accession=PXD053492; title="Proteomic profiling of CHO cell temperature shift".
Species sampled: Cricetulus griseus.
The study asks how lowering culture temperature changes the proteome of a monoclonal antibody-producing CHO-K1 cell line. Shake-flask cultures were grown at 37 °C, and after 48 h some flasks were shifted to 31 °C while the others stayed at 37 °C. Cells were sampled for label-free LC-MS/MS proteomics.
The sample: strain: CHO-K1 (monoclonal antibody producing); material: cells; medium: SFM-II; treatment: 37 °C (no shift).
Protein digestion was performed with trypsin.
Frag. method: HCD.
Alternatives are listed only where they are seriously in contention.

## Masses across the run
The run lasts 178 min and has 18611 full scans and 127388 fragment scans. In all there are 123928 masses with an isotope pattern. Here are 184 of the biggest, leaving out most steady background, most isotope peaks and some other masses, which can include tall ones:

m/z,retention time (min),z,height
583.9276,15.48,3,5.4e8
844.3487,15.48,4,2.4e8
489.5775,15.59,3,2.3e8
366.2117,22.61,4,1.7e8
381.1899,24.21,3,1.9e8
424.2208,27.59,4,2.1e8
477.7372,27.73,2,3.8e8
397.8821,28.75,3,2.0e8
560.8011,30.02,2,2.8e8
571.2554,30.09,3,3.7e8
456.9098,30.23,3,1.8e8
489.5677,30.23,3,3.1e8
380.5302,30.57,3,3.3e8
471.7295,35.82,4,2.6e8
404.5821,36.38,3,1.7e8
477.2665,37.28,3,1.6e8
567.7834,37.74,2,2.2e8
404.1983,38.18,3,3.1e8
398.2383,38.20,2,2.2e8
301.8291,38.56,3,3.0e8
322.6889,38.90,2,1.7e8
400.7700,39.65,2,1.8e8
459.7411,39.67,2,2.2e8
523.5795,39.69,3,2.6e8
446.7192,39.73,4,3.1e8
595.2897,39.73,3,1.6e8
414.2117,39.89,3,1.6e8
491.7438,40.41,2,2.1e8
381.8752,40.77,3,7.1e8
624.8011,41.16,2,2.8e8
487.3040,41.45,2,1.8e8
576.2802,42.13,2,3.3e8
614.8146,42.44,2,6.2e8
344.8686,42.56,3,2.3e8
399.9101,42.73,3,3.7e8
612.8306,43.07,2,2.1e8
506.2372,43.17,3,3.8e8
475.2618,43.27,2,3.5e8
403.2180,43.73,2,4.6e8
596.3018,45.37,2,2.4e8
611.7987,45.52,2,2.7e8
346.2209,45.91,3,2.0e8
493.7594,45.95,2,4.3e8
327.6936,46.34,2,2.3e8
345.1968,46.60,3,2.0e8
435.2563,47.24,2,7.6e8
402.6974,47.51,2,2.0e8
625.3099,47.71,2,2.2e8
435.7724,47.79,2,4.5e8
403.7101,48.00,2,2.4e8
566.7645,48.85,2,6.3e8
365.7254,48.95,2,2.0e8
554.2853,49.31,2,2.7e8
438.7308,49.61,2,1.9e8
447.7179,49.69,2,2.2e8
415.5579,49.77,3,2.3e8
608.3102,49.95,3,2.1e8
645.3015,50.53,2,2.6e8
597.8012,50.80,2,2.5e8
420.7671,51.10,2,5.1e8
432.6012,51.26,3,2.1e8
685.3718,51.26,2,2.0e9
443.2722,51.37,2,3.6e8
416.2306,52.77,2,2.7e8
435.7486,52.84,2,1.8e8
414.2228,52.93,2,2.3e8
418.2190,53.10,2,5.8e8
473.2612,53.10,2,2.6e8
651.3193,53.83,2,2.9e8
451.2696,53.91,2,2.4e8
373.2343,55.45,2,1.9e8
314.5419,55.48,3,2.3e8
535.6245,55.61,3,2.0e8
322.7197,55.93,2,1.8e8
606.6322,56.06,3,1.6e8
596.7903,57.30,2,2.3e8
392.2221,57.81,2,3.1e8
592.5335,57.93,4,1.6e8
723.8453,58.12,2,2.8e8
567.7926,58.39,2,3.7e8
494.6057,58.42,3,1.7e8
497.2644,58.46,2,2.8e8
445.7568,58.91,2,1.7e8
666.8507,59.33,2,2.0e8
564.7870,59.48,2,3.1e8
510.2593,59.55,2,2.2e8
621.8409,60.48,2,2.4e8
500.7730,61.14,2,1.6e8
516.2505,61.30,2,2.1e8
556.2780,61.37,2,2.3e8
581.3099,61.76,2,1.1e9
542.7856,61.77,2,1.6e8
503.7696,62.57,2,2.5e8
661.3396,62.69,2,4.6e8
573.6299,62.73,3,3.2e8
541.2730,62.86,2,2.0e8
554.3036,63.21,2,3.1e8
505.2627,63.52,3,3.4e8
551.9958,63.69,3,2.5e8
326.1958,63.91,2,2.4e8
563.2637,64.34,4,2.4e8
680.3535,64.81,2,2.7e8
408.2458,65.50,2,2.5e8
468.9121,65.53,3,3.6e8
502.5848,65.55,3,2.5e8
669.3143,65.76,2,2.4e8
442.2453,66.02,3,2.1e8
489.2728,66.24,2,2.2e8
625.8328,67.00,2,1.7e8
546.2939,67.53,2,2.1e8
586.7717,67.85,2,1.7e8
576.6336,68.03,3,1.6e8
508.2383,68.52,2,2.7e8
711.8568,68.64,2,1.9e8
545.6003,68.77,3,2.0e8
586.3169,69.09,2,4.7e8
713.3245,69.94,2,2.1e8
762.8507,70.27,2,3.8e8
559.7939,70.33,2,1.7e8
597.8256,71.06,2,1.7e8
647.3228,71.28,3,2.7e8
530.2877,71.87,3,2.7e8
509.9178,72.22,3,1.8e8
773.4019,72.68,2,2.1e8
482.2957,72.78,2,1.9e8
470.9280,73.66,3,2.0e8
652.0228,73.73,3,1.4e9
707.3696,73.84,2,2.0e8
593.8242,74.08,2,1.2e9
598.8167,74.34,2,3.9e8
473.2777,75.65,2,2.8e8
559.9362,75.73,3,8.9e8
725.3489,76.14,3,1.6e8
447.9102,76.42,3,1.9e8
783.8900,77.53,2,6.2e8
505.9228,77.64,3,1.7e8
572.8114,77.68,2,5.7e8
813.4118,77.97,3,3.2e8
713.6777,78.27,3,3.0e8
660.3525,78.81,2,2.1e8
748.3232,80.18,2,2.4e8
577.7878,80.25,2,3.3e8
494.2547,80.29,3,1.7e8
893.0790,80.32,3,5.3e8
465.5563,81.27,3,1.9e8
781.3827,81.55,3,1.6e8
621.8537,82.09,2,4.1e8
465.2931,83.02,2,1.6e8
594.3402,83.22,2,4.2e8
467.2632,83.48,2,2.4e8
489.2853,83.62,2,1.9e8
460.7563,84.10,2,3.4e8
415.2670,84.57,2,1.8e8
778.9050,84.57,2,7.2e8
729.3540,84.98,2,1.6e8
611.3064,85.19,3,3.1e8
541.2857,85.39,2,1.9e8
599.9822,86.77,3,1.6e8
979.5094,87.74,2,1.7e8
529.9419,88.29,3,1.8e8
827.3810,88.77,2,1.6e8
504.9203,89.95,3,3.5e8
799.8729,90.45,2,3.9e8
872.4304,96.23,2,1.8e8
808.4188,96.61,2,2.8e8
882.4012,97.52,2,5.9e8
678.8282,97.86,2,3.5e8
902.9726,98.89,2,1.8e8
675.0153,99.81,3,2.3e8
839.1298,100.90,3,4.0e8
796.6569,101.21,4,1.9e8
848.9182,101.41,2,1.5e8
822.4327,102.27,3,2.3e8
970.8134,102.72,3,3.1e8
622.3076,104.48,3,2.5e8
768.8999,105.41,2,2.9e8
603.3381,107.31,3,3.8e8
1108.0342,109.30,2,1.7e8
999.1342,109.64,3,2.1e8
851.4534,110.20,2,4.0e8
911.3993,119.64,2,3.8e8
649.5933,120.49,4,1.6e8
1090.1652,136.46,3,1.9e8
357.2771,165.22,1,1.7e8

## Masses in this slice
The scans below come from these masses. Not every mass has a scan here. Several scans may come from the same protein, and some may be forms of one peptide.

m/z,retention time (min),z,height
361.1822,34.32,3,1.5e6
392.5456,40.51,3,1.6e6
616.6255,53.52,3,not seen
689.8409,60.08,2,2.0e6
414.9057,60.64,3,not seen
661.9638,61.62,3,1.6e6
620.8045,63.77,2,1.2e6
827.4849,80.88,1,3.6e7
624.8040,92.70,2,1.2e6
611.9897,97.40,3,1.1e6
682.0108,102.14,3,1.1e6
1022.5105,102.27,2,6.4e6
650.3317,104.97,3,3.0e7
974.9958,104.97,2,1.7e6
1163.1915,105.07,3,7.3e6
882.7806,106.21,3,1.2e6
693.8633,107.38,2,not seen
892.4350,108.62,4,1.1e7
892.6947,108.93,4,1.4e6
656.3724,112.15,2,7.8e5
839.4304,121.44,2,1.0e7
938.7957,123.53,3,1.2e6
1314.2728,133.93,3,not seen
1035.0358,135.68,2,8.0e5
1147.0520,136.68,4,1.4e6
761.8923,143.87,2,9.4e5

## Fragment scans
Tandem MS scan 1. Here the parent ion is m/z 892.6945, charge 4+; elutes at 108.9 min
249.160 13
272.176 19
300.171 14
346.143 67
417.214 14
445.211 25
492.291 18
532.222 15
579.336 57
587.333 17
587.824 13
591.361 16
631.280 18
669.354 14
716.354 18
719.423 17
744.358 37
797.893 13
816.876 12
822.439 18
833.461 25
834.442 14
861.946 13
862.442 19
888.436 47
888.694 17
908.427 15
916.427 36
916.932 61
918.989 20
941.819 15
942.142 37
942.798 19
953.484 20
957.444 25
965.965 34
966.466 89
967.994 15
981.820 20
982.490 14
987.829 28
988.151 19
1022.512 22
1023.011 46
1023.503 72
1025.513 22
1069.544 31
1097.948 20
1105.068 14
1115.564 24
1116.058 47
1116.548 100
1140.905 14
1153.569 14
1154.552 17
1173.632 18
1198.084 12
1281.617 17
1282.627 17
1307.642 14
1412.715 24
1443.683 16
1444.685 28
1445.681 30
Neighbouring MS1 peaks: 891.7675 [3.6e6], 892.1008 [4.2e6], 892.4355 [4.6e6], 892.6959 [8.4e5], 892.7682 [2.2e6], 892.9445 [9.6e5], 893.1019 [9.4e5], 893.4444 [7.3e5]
Shortlist: {"FSQMLHPIFEEASDVIKEEYPDKN[+0.9840]QVVFAR": "toss-up, 55%", "none of these": "toss-up, 45%"}
Peaks accounted for: 346.14 b3-17; 492.29 y4; 587.82 y10^2+; 591.36 y5; 669.35 y11^2+; 716.35 a6; 719.42 y6; 744.36 b6; 816.88 b14^2+; 834.44 y7; 862.44 y14^2+; 888.44 precursor-17^4+; 888.69 precursor-17^4+ isotope; 918.99 y15^2+; 942.14 y24^3+; 987.83 y25^3+; 1025.51 y26^3+; 1069.54 y18^2+; 1105.07 y19^2+; 1116.06 b19^2+; 1140.91 y29^3+; 1307.64 y22^2+; 1412.72 y24^2+

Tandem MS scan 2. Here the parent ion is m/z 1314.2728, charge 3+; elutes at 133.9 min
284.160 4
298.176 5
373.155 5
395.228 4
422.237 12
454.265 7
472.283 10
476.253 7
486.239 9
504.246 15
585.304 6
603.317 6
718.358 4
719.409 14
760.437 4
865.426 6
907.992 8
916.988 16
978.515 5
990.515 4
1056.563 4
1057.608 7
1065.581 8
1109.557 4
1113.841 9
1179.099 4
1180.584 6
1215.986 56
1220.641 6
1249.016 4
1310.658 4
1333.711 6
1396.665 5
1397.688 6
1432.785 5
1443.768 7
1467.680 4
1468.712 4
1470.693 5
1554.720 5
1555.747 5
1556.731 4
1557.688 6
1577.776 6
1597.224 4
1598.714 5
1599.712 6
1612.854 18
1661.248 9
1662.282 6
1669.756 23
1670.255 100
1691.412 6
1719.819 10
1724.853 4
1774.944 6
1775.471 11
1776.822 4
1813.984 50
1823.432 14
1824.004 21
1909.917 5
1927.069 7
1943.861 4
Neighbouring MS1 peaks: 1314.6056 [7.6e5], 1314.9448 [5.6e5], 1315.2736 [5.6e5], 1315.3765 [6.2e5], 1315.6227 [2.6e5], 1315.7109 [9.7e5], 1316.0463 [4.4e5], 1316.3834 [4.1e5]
Shortlist: {"AMSTLVPQGGPVLC[+57.0215]RDEMEEWSASEAMLFEEALEK": "very likely, 90%"}
Peaks accounted for: 373.16 b4-18; 476.25 a5; 486.24 b5-18; 504.25 b5; 585.30 b6-18; 603.32 b6; 718.36 y6; 865.43 y7; 978.52 y8; 1109.56 y9; 1180.58 y10; 1396.67 y12; 1467.68 y13; 1554.72 y14; 1661.25 y29-17^2+; 1669.76 y29^2+; 1776.82 b32^2+
Another precursor seems to contribute: TPVPPAGVPLQPEDLEFTKLPNGLVIASLENYAPLSR (3+), giving 298.18 b3; 395.23 b4; 719.41 b8; 1057.61 b11; 1333.71 y12; 1432.79 y13; 1813.98 y17; 1927.07 y18

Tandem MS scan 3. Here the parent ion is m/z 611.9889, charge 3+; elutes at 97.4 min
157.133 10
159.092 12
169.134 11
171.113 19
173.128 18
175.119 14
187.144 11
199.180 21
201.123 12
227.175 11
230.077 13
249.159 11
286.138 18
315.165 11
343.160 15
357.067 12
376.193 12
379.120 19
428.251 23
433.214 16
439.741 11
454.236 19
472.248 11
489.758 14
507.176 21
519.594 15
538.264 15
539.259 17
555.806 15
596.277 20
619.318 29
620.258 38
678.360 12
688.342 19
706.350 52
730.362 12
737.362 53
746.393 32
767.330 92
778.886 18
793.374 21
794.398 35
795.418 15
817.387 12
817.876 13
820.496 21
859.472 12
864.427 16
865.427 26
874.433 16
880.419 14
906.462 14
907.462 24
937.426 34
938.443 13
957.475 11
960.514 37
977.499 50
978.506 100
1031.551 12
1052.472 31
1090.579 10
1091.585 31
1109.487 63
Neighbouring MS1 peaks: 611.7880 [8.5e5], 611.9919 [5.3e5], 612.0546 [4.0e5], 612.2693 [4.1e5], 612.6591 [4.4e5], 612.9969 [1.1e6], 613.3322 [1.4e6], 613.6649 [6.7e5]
Shortlist: {"RDVTFSPATIEEELVK": "very likely, 90%"}
Peaks accounted for: 454.24 b4-18; 472.25 b4; 555.81 y10-18^2+; 619.32 b5; 688.34 b6-18; 706.35 b6; 746.39 y6; 859.47 y7; 874.43 b8; 957.48 b9-18; 960.51 y8; 1031.55 y9

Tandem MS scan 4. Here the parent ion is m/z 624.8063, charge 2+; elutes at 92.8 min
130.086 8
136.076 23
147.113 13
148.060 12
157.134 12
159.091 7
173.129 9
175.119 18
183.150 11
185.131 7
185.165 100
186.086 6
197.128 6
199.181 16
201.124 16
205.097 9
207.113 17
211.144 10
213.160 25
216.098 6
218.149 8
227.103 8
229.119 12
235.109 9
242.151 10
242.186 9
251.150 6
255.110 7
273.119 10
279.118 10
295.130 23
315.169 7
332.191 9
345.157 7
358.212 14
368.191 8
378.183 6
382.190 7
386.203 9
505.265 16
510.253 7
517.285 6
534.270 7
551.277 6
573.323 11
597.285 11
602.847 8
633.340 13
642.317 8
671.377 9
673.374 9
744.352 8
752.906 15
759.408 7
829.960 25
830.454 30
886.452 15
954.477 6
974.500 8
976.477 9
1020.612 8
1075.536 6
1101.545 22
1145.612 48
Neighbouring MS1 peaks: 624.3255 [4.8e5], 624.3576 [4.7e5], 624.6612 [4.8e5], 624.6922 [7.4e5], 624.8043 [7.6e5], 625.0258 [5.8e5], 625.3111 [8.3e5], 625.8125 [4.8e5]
Shortlist: {"FSQMLHPIFE": "near certain, 99%"}
Peaks accounted for: 148.06 y1; 207.11 a2; 235.11 b2; 295.13 y2; 345.16 b3-18; 505.27 y4; 551.28 b9^2+; 642.32 y5; 744.35 b6; 886.45 y7; 954.48 b8; 1101.55 b9

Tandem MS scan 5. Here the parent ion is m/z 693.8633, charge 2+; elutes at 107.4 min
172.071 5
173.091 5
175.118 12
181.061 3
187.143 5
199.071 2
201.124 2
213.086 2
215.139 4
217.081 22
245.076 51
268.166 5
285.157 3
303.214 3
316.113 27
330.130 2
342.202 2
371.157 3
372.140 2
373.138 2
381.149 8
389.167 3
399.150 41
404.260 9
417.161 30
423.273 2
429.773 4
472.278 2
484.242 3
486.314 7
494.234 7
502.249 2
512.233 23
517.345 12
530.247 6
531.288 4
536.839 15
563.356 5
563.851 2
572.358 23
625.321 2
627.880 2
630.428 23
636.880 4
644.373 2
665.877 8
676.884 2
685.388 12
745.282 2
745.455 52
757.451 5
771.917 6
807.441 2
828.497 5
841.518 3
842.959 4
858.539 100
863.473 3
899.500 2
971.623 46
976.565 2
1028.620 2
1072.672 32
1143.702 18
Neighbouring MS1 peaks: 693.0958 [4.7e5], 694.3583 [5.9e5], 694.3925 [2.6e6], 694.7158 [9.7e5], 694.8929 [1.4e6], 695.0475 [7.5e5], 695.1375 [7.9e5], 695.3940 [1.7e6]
Shortlist: {"GDADSLALLGDALR": "very likely, 90%"}
Peaks accounted for: 175.12 y1; 531.29 y5; 644.37 y6; 757.45 y7; 828.50 y8; 1028.62 y10

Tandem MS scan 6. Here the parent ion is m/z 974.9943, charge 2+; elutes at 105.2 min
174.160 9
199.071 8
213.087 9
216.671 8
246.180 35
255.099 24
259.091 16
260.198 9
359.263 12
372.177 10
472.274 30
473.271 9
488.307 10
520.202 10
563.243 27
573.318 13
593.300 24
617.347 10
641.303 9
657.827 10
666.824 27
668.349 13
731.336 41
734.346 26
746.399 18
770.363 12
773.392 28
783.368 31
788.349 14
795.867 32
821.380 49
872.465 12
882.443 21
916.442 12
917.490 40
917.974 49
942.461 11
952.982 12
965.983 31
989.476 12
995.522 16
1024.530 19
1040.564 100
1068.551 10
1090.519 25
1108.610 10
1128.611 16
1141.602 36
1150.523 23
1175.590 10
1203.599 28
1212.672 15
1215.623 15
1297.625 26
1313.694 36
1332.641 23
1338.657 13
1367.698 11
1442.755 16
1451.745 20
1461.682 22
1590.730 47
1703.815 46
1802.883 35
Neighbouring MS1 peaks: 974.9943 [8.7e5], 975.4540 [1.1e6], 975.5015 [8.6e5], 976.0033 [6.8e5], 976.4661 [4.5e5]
Relative to scan 3, this peptide measures about 115.03 Da heavier. Recurring here: that scan's y6. Shifted by that mass: that scan's b5 to 734.35 (b6 here), b6 to 821.38 (b7 here), b8 to 989.48 (b9 here).
Shortlist: {"DRDVTFSPATIEEELVK": "near certain, 99%"}
Peaks accounted for: 246.18 y2; 259.09 internal EE; 359.26 y3; 372.18 internal IEE; 488.31 y4; 593.30 b11-18^2+; 617.35 y5; 657.83 b12-18^2+; 666.82 b12^2+; 731.34 b13^2+; 734.35 b6; 746.40 y6; 795.87 b14^2+; 821.38 b7; 917.49 y16^2+; 965.98 precursor-18^2+; 989.48 b9; 1090.52 b10; 1128.61 y10; 1203.60 b11; 1332.64 b12; 1461.68 b13; 1590.73 b14; 1703.82 b15; 1802.88 b16
Another precursor seems to contribute: LQQELDDLLVDLDHQR (2+), giving 668.35 y5; 783.37 y6; 882.44 y7; 995.52 y8; 1068.55 b9; 1108.61 y9; 1338.66 y11; 1451.75 y12

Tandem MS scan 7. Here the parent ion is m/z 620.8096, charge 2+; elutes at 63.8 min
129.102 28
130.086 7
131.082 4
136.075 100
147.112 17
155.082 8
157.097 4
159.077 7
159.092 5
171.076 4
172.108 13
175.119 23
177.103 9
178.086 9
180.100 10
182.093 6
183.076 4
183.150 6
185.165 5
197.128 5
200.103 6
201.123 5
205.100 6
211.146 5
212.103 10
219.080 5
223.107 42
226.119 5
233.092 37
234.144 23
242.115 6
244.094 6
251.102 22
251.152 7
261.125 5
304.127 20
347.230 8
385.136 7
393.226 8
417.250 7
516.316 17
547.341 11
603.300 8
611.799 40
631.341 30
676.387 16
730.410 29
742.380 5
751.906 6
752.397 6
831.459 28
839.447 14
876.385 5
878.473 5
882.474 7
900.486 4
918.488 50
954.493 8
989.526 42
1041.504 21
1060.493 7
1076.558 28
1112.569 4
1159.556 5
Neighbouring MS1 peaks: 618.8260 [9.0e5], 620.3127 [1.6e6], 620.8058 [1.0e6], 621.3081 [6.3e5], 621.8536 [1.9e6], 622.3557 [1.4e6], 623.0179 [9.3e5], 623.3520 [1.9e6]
Shortlist: {"QASDYESLISK": "very likely, 90%"}
Peaks accounted for: 129.10 y1-18; 130.09 y1-17; 136.08 imm(Y); 147.11 y1; 172.11 a2; 182.09 b2-18; 183.08 b2-17; 200.10 b2; 234.14 y2; 347.23 y3; 385.14 b4-17; 547.34 y5; 611.80 precursor-18^2+; 676.39 y6; 839.45 y7; 876.39 b8-18; 954.49 y8; 1041.50 y9; 1112.57 y10

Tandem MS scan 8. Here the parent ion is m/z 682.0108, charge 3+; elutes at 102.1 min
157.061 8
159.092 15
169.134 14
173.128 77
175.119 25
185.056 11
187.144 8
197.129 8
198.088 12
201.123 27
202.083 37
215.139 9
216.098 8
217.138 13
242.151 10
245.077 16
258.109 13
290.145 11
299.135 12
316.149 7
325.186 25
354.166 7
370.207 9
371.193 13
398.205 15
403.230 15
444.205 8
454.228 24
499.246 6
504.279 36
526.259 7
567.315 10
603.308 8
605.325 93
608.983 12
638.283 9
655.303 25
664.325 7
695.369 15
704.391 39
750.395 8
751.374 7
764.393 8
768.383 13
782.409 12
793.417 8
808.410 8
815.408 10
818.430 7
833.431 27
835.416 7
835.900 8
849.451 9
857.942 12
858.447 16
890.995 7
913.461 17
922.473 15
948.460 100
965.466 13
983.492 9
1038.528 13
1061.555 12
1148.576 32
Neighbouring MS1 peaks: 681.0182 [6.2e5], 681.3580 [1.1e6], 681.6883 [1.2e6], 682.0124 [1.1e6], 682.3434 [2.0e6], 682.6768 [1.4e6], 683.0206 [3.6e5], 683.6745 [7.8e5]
Shortlist: {"SNPVQEIQSIDEVTTLDR": "near certain, 99%"}
Peaks accounted for: 169.13 internal PV-28; 173.13 internal SI-28; 175.12 y1; 185.06 b2-17; 187.14 internal TL-28; 197.13 internal PV; 198.09 internal QS-18; 201.12 internal SI; 202.08 b2; 215.14 internal TL; 216.10 internal QS; 242.15 internal IQ; 245.08 internal DE; 258.11 internal QE; 290.15 y2; 299.14 b3; 316.15 internal SID; 325.19 internal PVQ; 370.21 a4; 371.19 internal QEI; 398.21 b4; 403.23 y3; 444.21 internal QSID; 454.23 internal PVQE; 504.28 y4; 526.26 b5; 567.32 internal PVQEI; 605.33 y5; 638.28 b6-17; 655.30 b6; 695.37 y12^2+; 704.39 y6; 751.37 b7-17; 768.38 b7; 815.41 y14-17^2+; 833.43 y7; 913.46 y16-17^2+; 948.46 y8; 965.47 b9-18; 983.49 b9; 1061.56 y9; 1148.58 y10

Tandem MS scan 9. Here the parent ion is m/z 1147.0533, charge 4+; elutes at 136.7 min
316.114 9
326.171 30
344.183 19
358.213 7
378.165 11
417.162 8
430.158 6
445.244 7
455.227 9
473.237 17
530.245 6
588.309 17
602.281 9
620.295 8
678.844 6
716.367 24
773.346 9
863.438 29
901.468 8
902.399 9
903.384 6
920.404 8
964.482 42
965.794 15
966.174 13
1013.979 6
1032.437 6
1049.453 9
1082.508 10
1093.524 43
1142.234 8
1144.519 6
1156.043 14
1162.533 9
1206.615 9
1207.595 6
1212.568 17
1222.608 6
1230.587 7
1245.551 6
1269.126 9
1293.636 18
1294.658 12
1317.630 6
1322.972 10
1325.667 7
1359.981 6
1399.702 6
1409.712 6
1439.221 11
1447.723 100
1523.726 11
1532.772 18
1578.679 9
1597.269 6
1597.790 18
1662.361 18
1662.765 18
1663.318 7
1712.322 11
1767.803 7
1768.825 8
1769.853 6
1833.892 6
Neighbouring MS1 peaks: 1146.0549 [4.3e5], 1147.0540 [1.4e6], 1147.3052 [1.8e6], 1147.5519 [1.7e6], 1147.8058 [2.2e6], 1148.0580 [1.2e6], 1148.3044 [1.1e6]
Shortlist: {"EITFENGEELTEEGLPFLILFHMKEDTESLETFQNEVAR": "near certain, 99%"}
Peaks accounted for: 316.11 internal GEE; 326.17 b3-18; 344.18 b3; 358.21 internal LPF; 378.17 internal TFE; 417.16 internal TEEG; 430.16 internal ENGE; 473.24 b4-18; 588.31 y5; 602.28 b5-18; 620.30 b5; 716.37 y6; 773.35 b7-18; 863.44 y7; 902.40 b8-18; 903.38 b8-17; 920.40 b8; 964.48 y8; 1013.98 y17^2+; 1049.45 b9; 1082.51 y18^2+; 1093.52 y9; 1144.52 b10-18; 1156.04 y19^2+; 1162.53 b10; 1206.62 y10; 1212.57 y20^2+; 1222.61 y31^3+; 1245.55 b11-18; 1269.13 y21^2+; 1293.64 y11; 1325.67 y22^2+; 1409.71 b24^2+; 1439.22 y24-17^2+; 1447.72 y24^2+; 1523.73 y13; 1532.77 y26^2+; 1578.68 b14; 1597.27 y27^2+; 1712.32 y29^2+; 1767.80 y15

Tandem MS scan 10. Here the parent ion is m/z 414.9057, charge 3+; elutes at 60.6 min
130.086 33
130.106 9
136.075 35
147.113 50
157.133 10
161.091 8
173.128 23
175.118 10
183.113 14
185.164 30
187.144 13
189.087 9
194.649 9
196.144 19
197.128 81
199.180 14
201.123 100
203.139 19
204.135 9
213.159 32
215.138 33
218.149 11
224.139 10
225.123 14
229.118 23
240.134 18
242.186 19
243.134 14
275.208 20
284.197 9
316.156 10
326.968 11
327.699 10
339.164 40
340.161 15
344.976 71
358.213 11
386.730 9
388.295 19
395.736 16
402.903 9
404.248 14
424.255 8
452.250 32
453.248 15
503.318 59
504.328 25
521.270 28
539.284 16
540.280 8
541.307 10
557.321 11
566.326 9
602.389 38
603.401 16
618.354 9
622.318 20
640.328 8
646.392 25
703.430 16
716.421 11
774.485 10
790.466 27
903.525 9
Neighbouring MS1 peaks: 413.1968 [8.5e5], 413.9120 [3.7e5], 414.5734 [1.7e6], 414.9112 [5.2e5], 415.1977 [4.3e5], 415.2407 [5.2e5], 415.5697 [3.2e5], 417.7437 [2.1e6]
Shortlist: {"[-17.0265]-QIDLSTVDLKK": "very likely, 90%"}
Peaks accounted for: 130.09 y1-17; 147.11 y1; 194.65 y3^2+; 197.13 a2; 225.12 b2; 275.21 y2; 386.73 y7-18^2+; 388.30 y3; 395.74 y7^2+; 503.32 y4; 540.28 b10-17^2+; 602.39 y5; 703.43 y6; 790.47 y7

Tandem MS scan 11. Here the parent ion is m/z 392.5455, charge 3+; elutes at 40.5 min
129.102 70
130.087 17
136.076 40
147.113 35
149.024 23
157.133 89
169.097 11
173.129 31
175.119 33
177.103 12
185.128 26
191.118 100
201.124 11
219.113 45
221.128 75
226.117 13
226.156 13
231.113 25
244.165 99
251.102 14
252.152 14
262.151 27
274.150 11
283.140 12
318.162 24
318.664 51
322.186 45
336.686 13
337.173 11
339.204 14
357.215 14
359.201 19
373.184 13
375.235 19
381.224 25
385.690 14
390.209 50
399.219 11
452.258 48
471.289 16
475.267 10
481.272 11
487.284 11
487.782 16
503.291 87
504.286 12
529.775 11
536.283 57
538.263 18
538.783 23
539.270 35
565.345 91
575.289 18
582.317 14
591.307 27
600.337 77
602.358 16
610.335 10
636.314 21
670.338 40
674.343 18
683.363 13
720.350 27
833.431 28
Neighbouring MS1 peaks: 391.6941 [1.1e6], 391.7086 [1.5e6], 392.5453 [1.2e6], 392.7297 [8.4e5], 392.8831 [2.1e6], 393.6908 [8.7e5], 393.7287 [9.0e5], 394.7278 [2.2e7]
Shortlist: {"VDKLESELSR": "very likely, 90%"}
Peaks accounted for: 175.12 y1; 262.15 y2; 336.69 b6^2+; 375.24 y3; 481.27 y8^2+; 504.29 y4; 529.78 y9-18^2+; 538.78 y9^2+; 591.31 y5; 720.35 y6; 833.43 y7

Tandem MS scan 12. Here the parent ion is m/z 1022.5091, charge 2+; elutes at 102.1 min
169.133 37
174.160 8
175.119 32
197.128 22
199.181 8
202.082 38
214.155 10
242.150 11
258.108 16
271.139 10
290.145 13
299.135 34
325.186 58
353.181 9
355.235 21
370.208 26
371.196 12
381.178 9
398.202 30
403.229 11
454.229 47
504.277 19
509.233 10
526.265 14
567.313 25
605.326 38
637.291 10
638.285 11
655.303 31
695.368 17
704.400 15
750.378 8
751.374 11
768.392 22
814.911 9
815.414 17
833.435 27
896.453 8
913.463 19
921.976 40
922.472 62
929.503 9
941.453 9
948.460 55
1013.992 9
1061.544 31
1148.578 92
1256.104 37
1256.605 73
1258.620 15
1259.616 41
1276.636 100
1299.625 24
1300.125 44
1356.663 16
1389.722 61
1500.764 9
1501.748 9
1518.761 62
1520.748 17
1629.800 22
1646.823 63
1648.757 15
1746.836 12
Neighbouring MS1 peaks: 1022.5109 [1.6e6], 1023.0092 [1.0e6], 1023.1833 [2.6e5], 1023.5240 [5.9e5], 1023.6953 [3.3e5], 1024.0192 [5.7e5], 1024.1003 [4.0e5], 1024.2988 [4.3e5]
Same neutral mass as scan 8, in a different charge state and at about the same time. Recurring here: that scan's y4, y5, y6, y7, y8, y9, y10 and y12^2+.
Shortlist: {"SNPVQEIQSIDEVTTLDR": "near certain, 99%"}
Peaks accounted for: 169.13 internal PV-28; 175.12 y1; 197.13 internal PV; 202.08 b2; 214.16 internal IQ-28; 242.15 internal IQ; 258.11 internal QE; 271.14 a3; 290.15 y2; 299.14 b3; 325.19 internal PVQ; 370.21 a4; 381.18 b4-17; 398.20 b4; 403.23 y3; 454.23 internal PVQE; 504.28 y4; 509.23 b5-17; 526.27 b5; 567.31 internal PVQEI; 605.33 y5; 637.29 b6-18; 655.30 b6; 695.37 y12^2+; 704.40 y6; 750.38 b7-18; 768.39 b7; 814.91 y14-18^2+; 815.41 y14-18^2+ isotope; 833.44 y7; 896.45 b8; 913.46 y16-17^2+; 921.98 y16^2+; 922.47 y16^2+ isotope; 948.46 y8; 1013.99 precursor-17^2+; 1061.54 y9; 1148.58 y10; 1258.62 y11-18; 1259.62 y11-17; 1276.64 y11; 1389.72 y12; 1500.76 y13-18; 1501.75 y13-17; 1518.76 y13; 1629.80 y14-17; 1646.82 y14

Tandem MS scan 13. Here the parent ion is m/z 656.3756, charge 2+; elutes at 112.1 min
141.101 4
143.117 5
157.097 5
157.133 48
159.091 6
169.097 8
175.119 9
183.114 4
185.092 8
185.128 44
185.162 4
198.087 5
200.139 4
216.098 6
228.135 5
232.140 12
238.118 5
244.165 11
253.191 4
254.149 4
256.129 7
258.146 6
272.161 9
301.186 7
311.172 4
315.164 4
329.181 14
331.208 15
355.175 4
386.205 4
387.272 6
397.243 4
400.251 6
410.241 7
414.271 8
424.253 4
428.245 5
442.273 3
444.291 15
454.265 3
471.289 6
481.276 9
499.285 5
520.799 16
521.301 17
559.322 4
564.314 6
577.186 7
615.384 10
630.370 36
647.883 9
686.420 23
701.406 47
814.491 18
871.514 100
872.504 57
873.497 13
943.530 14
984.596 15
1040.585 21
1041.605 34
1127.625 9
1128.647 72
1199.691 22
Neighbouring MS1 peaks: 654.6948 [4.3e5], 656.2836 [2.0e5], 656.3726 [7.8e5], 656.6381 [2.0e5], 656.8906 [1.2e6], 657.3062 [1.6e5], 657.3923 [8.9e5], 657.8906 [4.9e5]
Shortlist: {"ALSPAWALDLVR": "near certain, 99%"}
Peaks accounted for: 157.13 a2; 159.09 imm(W); 175.12 y1; 185.13 b2; 238.12 internal SPA-18; 244.17 a3; 254.15 b3-18; 256.13 internal SPA; 272.16 b3; 355.18 internal PAW; 387.27 y3; 428.25 y7-17^2+; 520.80 y9^2+; 521.30 y9^2+ isotope; 564.31 y10^2+; 615.38 y5; 686.42 y6; 872.50 y7; 943.53 y8; 1040.59 y9; 1127.63 y10

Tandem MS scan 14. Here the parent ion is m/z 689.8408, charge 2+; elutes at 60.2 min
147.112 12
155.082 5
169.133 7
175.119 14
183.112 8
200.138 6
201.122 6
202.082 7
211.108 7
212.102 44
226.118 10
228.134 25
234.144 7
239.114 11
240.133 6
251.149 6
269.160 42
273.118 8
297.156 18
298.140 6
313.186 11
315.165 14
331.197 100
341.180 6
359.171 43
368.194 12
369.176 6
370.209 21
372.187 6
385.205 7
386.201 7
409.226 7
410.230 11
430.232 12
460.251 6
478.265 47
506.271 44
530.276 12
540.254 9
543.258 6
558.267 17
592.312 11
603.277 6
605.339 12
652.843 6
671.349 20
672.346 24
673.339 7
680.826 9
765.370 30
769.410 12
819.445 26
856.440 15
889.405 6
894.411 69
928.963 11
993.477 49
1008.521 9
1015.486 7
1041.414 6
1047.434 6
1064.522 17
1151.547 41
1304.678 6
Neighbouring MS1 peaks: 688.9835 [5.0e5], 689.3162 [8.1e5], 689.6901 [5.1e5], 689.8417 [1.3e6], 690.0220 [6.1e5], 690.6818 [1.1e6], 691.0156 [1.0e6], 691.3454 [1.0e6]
Shortlist: {"LNSAVEC[+57.0215]VPYAR": "near certain, 99%"}
Peaks accounted for: 175.12 y1; 200.14 a2; 211.11 b2-17; 228.13 b2; 273.12 internal NSA; 297.16 b3-18; 298.14 b3-17; 315.17 b3; 368.19 b4-18; 369.18 b4-17; 372.19 internal NSAV; 386.20 b4; 506.27 y4; 605.34 y5; 765.37 y6; 894.41 y7; 993.48 y8; 1064.52 y9; 1151.55 y10

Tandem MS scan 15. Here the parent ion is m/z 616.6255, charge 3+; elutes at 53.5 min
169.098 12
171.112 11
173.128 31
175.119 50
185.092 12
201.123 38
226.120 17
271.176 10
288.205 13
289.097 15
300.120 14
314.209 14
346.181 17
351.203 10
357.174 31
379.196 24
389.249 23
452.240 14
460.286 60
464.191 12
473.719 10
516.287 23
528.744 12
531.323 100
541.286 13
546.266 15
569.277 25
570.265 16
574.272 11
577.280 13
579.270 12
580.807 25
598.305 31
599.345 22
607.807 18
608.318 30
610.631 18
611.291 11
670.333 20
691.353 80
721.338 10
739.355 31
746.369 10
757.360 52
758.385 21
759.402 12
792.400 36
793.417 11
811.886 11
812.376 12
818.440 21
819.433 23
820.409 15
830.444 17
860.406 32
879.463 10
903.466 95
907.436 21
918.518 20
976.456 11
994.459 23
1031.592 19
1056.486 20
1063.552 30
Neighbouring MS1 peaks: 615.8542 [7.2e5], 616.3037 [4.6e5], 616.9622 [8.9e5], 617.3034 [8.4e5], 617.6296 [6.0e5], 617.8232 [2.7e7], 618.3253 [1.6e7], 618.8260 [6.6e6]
Shortlist: {"FGNHLTSPSDTC[+57.0215]AATLR": "near certain, 99%"}
Peaks accounted for: 175.12 y1; 185.09 internal SP; 271.18 y2-17; 288.21 y2; 300.12 internal PSD; 346.18 y6^2+; 389.25 y3; 460.29 y4; 528.74 b10^2+; 531.32 y5; 541.29 a5; 546.27 y10^2+; 569.28 b5; 570.27 b11-18^2+; 579.27 b11^2+; 610.63 precursor-18^3+; 670.33 b6; 691.35 y6; 739.36 b7-18; 757.36 b7; 792.40 y7; 907.44 y8; 976.46 y9-18; 994.46 y9; 1056.49 b10

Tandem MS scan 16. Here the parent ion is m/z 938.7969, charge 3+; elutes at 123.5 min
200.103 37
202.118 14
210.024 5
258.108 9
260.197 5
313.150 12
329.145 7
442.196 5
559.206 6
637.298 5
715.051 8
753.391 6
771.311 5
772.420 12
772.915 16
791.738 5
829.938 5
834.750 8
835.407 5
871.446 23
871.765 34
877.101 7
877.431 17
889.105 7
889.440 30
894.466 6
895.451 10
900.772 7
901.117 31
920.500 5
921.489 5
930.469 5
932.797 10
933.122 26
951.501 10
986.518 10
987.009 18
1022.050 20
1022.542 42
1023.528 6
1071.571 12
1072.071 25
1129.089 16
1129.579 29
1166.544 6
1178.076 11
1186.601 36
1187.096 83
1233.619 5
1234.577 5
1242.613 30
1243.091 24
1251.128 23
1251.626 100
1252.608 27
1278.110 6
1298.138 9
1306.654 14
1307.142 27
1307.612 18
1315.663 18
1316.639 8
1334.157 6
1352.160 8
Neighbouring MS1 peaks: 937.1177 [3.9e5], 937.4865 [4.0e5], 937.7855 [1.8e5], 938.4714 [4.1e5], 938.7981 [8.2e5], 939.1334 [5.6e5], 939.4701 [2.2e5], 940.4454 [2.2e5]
Shortlist: {"[+43.0058]-AAQEDDVAALEDEIARREEELASLK": "long shot, 25%", "none of these": "likely, 75%"}
Peaks accounted for: 260.20 y2; 329.15 internal AQE; 772.42 y13^2+; 772.92 y13^2+ isotope; 829.94 y14^2+; 877.10 y23^3+; 877.43 y23^3+ isotope; 894.47 y15^2+; 932.80 precursor-18^3+; 933.12 precursor-17^3+; 986.52 y17^2+; 1022.05 y18^2+; 1071.57 y19^2+; 1072.07 y19^2+ isotope; 1129.09 y20^2+; 1178.08 y21-17^2+; 1186.60 y21^2+; 1187.10 y21^2+ isotope; 1234.58 b22^2+; 1242.61 y22-17^2+; 1251.13 y22^2+; 1278.11 b23^2+; 1306.65 y23-17^2+

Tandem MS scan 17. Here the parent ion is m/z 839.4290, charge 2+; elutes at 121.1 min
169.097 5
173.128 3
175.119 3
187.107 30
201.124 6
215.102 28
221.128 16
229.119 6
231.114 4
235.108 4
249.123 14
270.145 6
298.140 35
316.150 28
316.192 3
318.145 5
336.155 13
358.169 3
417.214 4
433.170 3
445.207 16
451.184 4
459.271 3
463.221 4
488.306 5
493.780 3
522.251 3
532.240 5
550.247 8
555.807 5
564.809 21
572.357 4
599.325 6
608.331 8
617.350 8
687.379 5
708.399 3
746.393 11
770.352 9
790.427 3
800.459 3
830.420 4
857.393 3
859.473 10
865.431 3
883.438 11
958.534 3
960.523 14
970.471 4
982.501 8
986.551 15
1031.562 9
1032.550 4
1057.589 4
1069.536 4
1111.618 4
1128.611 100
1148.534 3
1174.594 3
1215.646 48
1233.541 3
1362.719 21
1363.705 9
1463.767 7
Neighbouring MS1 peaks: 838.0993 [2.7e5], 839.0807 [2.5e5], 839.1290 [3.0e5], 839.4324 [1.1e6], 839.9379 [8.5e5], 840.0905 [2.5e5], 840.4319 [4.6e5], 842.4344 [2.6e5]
Compared with scan 3, the neutral mass is about 156.10 Da lighter. Recurring here: that scan's y6, y7, y8 and y9. Shifted by that mass: scan 3's b4 to 316.15 (b3 here), b5 to 463.22 (b4 here), b6 to 550.25 (b5 here).
Shortlist: {"DVTFSPATIEEELVK": "near certain, 99%"}
Peaks accounted for: 169.10 internal PA; 173.13 internal VT-28; 187.11 a2; 201.12 internal VT; 215.10 b2; 221.13 internal TF-28; 231.11 internal TF-18; 235.11 internal FS; 249.12 internal TF; 270.15 internal PAT; 298.14 b3-18; 316.15 b3; 318.15 internal TFS-18; 336.16 internal TFS; 445.21 b4-18; 463.22 b4; 488.31 y4; 532.24 b5-18; 550.25 b5; 555.81 y10-18^2+; 564.81 y10^2+; 599.33 y11-18^2+; 608.33 y11^2+; 617.35 y5; 746.39 y6; 830.42 precursor-18^2+; 859.47 y7; 960.52 y8; 1031.56 y9; 1128.61 y10; 1215.65 y11; 1362.72 y12; 1463.77 y13

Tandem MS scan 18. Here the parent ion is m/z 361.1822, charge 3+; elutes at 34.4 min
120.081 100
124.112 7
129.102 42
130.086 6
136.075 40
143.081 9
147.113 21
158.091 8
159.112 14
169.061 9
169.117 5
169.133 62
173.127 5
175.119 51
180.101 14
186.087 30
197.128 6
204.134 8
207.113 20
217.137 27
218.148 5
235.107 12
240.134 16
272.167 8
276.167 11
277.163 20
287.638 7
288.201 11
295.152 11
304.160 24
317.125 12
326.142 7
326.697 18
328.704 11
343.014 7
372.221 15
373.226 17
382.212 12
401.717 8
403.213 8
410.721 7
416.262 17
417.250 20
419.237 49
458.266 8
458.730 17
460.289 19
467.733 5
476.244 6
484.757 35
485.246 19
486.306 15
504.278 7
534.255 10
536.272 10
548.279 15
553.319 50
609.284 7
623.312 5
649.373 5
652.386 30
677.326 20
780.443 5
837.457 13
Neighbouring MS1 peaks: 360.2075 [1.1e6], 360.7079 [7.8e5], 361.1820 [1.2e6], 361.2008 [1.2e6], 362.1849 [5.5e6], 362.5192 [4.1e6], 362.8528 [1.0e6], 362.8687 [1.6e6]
Shortlist: {"FEKEMIER": "near certain, 99%"}
Peaks accounted for: 120.08 imm(F); 158.09 y1-17; 175.12 y1; 304.16 y2; 403.21 y6^2+; 417.25 y3; 458.73 y7-18^2+; 467.73 y7^2+; 534.26 b4; 548.28 y4; 677.33 y5
Another precursor seems to contribute: LMGQVHQLR (3+), giving 288.20 y2; 416.26 y3; 553.32 y4; 652.39 y5; 780.44 y6

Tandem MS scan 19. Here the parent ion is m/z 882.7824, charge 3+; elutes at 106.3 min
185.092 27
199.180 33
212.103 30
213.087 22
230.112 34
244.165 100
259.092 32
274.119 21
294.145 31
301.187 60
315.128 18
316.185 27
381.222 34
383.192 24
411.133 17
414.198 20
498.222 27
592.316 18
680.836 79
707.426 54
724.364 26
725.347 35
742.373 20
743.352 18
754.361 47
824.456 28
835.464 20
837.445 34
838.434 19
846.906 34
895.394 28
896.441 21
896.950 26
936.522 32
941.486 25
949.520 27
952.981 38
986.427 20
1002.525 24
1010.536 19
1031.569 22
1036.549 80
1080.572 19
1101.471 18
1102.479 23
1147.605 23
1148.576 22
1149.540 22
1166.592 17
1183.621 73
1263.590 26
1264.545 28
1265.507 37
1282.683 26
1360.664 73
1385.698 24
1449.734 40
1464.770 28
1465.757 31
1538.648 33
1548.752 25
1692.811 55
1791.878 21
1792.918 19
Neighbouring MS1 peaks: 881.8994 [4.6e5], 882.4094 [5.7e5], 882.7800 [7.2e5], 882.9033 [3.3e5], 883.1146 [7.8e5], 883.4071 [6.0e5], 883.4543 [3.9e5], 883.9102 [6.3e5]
Shortlist: {"QTVADQVLVGSYCVFSNQGGLVHPK": "near certain, 99%"}
Peaks accounted for: 212.10 b2-18; 213.09 b2-17; 230.11 b2; 244.17 y2; 301.19 a3; 315.13 internal ADQ; 381.22 y3; 383.19 b4-17; 411.13 internal GSYC; 414.20 internal VADQ; 498.22 b5-17; 592.32 y11^2+; 707.43 y7; 724.36 b7-18; 725.35 b7-17; 742.37 b7; 835.46 y8; 837.45 b8-18; 838.43 b8-17; 846.91 y16^2+; 896.44 y17^2+; 896.95 y17^2+ isotope; 936.52 b9-18; 949.52 y9; 952.98 y18^2+; 1002.53 y19^2+; 1036.55 y10; 1080.57 b11-18; 1166.59 y11-17; 1183.62 y11; 1282.68 y12; 1385.70 y13; 1548.75 y14; 1692.81 y16; 1791.88 y17

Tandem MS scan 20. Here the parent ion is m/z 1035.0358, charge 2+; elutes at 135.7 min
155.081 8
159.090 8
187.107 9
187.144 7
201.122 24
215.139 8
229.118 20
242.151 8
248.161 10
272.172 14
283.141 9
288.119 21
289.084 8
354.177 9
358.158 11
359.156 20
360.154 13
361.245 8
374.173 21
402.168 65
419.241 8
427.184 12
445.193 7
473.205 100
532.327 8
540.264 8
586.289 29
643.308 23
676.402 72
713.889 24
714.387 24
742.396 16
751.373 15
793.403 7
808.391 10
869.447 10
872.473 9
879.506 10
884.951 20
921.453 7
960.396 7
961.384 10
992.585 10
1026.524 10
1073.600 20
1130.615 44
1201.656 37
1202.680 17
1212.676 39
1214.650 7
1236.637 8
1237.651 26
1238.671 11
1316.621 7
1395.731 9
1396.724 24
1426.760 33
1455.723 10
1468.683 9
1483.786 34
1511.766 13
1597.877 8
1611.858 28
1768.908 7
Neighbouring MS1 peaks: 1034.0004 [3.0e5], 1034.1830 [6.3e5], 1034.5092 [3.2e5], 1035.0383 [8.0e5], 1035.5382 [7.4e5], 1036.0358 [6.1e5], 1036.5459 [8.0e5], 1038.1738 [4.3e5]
Shortlist: {"[+42.0106]-MDLALGPGAAGPSNVPAFLTK": "near certain, 99%"}
Peaks accounted for: 155.08 internal GP; 187.14 internal LT-28; 201.12 internal DL-28; 215.14 internal LT; 229.12 internal DL; 242.15 internal ALG; 248.16 y2; 283.14 internal GPGA; 289.08 b2; 354.18 internal PGAAG; 361.25 y3; 374.17 a3; 402.17 b3; 473.21 b4; 586.29 b5; 643.31 b6; 676.40 y6; 713.89 y15^2+; 714.39 y15^2+ isotope; 742.40 y16^2+; 921.45 b10-18; 1026.52 precursor-17^2+; 1073.60 y10; 1130.62 y11; 1201.66 y12; 1426.76 y15; 1483.79 y16

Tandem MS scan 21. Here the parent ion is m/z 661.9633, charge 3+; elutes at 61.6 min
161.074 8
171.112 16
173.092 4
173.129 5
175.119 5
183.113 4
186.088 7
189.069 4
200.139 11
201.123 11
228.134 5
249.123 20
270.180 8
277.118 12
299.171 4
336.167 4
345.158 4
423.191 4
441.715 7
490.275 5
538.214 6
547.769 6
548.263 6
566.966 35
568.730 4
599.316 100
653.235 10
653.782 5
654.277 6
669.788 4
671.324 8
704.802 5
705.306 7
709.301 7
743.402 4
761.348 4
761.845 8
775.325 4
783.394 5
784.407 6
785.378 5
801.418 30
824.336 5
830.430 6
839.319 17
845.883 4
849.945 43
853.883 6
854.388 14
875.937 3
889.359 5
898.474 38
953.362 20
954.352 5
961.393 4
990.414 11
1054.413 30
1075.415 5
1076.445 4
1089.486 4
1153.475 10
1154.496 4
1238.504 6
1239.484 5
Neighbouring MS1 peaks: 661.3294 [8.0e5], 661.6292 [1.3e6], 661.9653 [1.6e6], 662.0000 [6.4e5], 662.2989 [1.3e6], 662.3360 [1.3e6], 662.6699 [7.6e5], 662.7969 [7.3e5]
Shortlist: {"FEGQLAVYNHDGGPC[+57.0215]YR via the M+1 peak": "very likely, 85%", "none of these": "long shot, 15%"}
Peaks accounted for: 175.12 y1; 249.12 a2; 277.12 b2; 538.21 y9^2+; 704.80 y12^2+; 705.31 y12^2+ isotope; 709.30 y6; 761.35 y13^2+; 761.85 y13^2+ isotope; 824.34 y7; 853.88 y15^2+; 854.39 y15^2+ isotope; 961.39 y8; 1238.50 y10

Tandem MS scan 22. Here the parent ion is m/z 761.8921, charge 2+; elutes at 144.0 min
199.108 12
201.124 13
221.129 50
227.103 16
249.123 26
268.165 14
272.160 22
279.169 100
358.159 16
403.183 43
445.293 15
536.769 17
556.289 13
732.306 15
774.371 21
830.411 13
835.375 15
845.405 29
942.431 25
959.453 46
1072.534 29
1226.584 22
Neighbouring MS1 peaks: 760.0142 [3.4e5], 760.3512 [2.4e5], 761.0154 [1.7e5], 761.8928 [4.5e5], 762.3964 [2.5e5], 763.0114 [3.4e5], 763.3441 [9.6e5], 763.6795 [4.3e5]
Shortlist: {"LGTMEELANLATFL": "very likely, 90%"}
Peaks accounted for: 221.13 internal TF-28; 249.12 internal TF; 272.16 b3; 279.17 y2; 774.37 b7; 845.41 b8; 942.43 b9-17; 959.45 b9; 1072.53 b10

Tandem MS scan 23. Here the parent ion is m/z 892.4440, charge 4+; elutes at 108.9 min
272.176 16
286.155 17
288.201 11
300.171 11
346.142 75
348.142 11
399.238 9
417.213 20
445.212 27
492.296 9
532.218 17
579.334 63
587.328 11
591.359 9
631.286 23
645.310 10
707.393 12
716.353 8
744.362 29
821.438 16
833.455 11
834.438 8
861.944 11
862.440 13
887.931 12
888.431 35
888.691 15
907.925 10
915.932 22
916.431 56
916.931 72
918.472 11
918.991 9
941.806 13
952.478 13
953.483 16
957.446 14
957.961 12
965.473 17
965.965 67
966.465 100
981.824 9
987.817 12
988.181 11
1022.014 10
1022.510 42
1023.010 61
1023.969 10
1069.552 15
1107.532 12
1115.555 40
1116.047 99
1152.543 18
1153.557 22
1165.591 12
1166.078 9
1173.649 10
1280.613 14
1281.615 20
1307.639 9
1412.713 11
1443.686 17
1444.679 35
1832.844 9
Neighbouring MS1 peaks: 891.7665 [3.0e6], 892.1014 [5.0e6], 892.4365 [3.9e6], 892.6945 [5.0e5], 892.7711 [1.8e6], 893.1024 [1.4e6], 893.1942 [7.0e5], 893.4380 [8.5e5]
Shortlist: {"FSQMLHPIFEEASDVIKEEYPDKNQVVFAR": "very likely, 90%"}
Peaks accounted for: 346.14 b3-17; 492.30 y4; 587.33 y10^2+; 591.36 y5; 716.35 a6; 744.36 b6; 833.46 y7; 861.94 y14^2+; 862.44 y14^2+ isotope; 887.93 precursor-18^4+; 918.47 y15^2+; 941.81 y24^3+; 1107.53 b19-17^2+; 1116.05 b19^2+; 1173.65 y10
Another precursor seems to contribute: VDMVWIVGGSSVYKEAMNQPGHLR (3+), giving 445.21 b4; 579.33 y5; 707.39 y6; 821.44 y7; 952.48 y8

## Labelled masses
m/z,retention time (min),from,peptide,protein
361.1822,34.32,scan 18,FEKEMIER,Decr1
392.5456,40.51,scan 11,VDKLESELSR,Ccdc88a
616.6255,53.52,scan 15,FGNHLTSPSDTC[+57.0215]AATLR,Cdkal1
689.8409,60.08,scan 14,LNSAVEC[+57.0215]VPYAR,MOCS3
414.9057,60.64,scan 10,[-17.0265]-QIDLSTVDLKK,Mesencephalic astrocyte-derived neurotrophic factor (G3H8A8)
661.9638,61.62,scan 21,FEGQLAVYNHDGGPC[+57.0215]YR via the M+1 peak,MOCS3
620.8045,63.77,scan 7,QASDYESLISK,Ccdc88a
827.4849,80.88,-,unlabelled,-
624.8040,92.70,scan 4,FSQMLHPIFE,Erp44
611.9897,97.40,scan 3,RDVTFSPATIEEELVK,Mesencephalic astrocyte-derived neurotrophic factor (G3H8A8)
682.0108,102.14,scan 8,SNPVQEIQSIDEVTTLDR,Erp44
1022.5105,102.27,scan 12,SNPVQEIQSIDEVTTLDR,Erp44
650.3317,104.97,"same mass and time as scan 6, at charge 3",DRDVTFSPATIEEELVK,Mesencephalic astrocyte-derived neurotrophic factor (G3H8A8)
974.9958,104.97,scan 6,DRDVTFSPATIEEELVK,Mesencephalic astrocyte-derived neurotrophic factor (G3H8A8)
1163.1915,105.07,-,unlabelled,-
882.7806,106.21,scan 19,QTVADQVLVGSYCVFSNQGGLVHPK,Eif6
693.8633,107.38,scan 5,GDADSLALLGDALR,MOCS3
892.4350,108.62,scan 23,FSQMLHPIFEEASDVIKEEYPDKNQVVFAR,Erp44
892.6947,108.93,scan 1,FSQMLHPIFEEASDVIKEEYPDKN[+0.9840]QVVFAR (uncertain),"Erp44, if the peptide is right"
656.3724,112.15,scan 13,ALSPAWALDLVR,MOCS3
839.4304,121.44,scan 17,DVTFSPATIEEELVK,Mesencephalic astrocyte-derived neurotrophic factor (G3H8A8)
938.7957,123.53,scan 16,[+43.0058]-AAQEDDVAALEDEIARREEELASLK (only a guess),"MOCS3, if the peptide is right"
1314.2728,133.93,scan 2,AMSTLVPQGGPVLC[+57.0215]RDEMEEWSASEAMLFEEALEK,Mta2
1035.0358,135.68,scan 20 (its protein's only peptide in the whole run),[+42.0106]-MDLALGPGAAGPSNVPAFLTK,Hsf1 (rests on one peptide)
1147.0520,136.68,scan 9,EITFENGEELTEEGLPFLILFHMKEDTESLETFQNEVAR,Erp44
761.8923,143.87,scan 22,LGTMEELANLATFL,Decr1

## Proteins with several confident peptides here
- Scans 3, 6, 10 and 17: 4 peptides of Mesencephalic astrocyte-derived neurotrophic factor (I79_006608, G3H8A8). These scans cover residues 81-97 and 159-169 of its 217 residues.
- Scans 4, 8, 9, 12 and 23: 4 peptides of Endoplasmic reticulum resident protein 44 (Erp44, A0A8C2MU28). These scans cover residues 60-89, 141-158 and 247-285 of its 406 residues. Scan 1 may belong here too.
- Scans 5, 13, 14 and 21: 4 peptides of Adenylyltransferase and sulfurtransferase MOCS3 (MOCS3, A0A8C2LH35). These scans cover residues 149-172, 209-225 and 382-395 of its 461 residues. Scan 16 may belong here too.
- Scans 7 and 11: 2 peptides of Girdin isoform X1 (Ccdc88a, A0A9J7F057). These scans cover residues 322-331 and 1170-1180 of its 2025 residues.
- Scans 18 and 22: 2 peptides of 2,4-dienoyl-CoA reductase [(3E)-enoyl-CoA-producing], mitochondrial (Decr1, A0A8C2MHH5). These scans cover residues 258-265 and 271-284 of its 335 residues.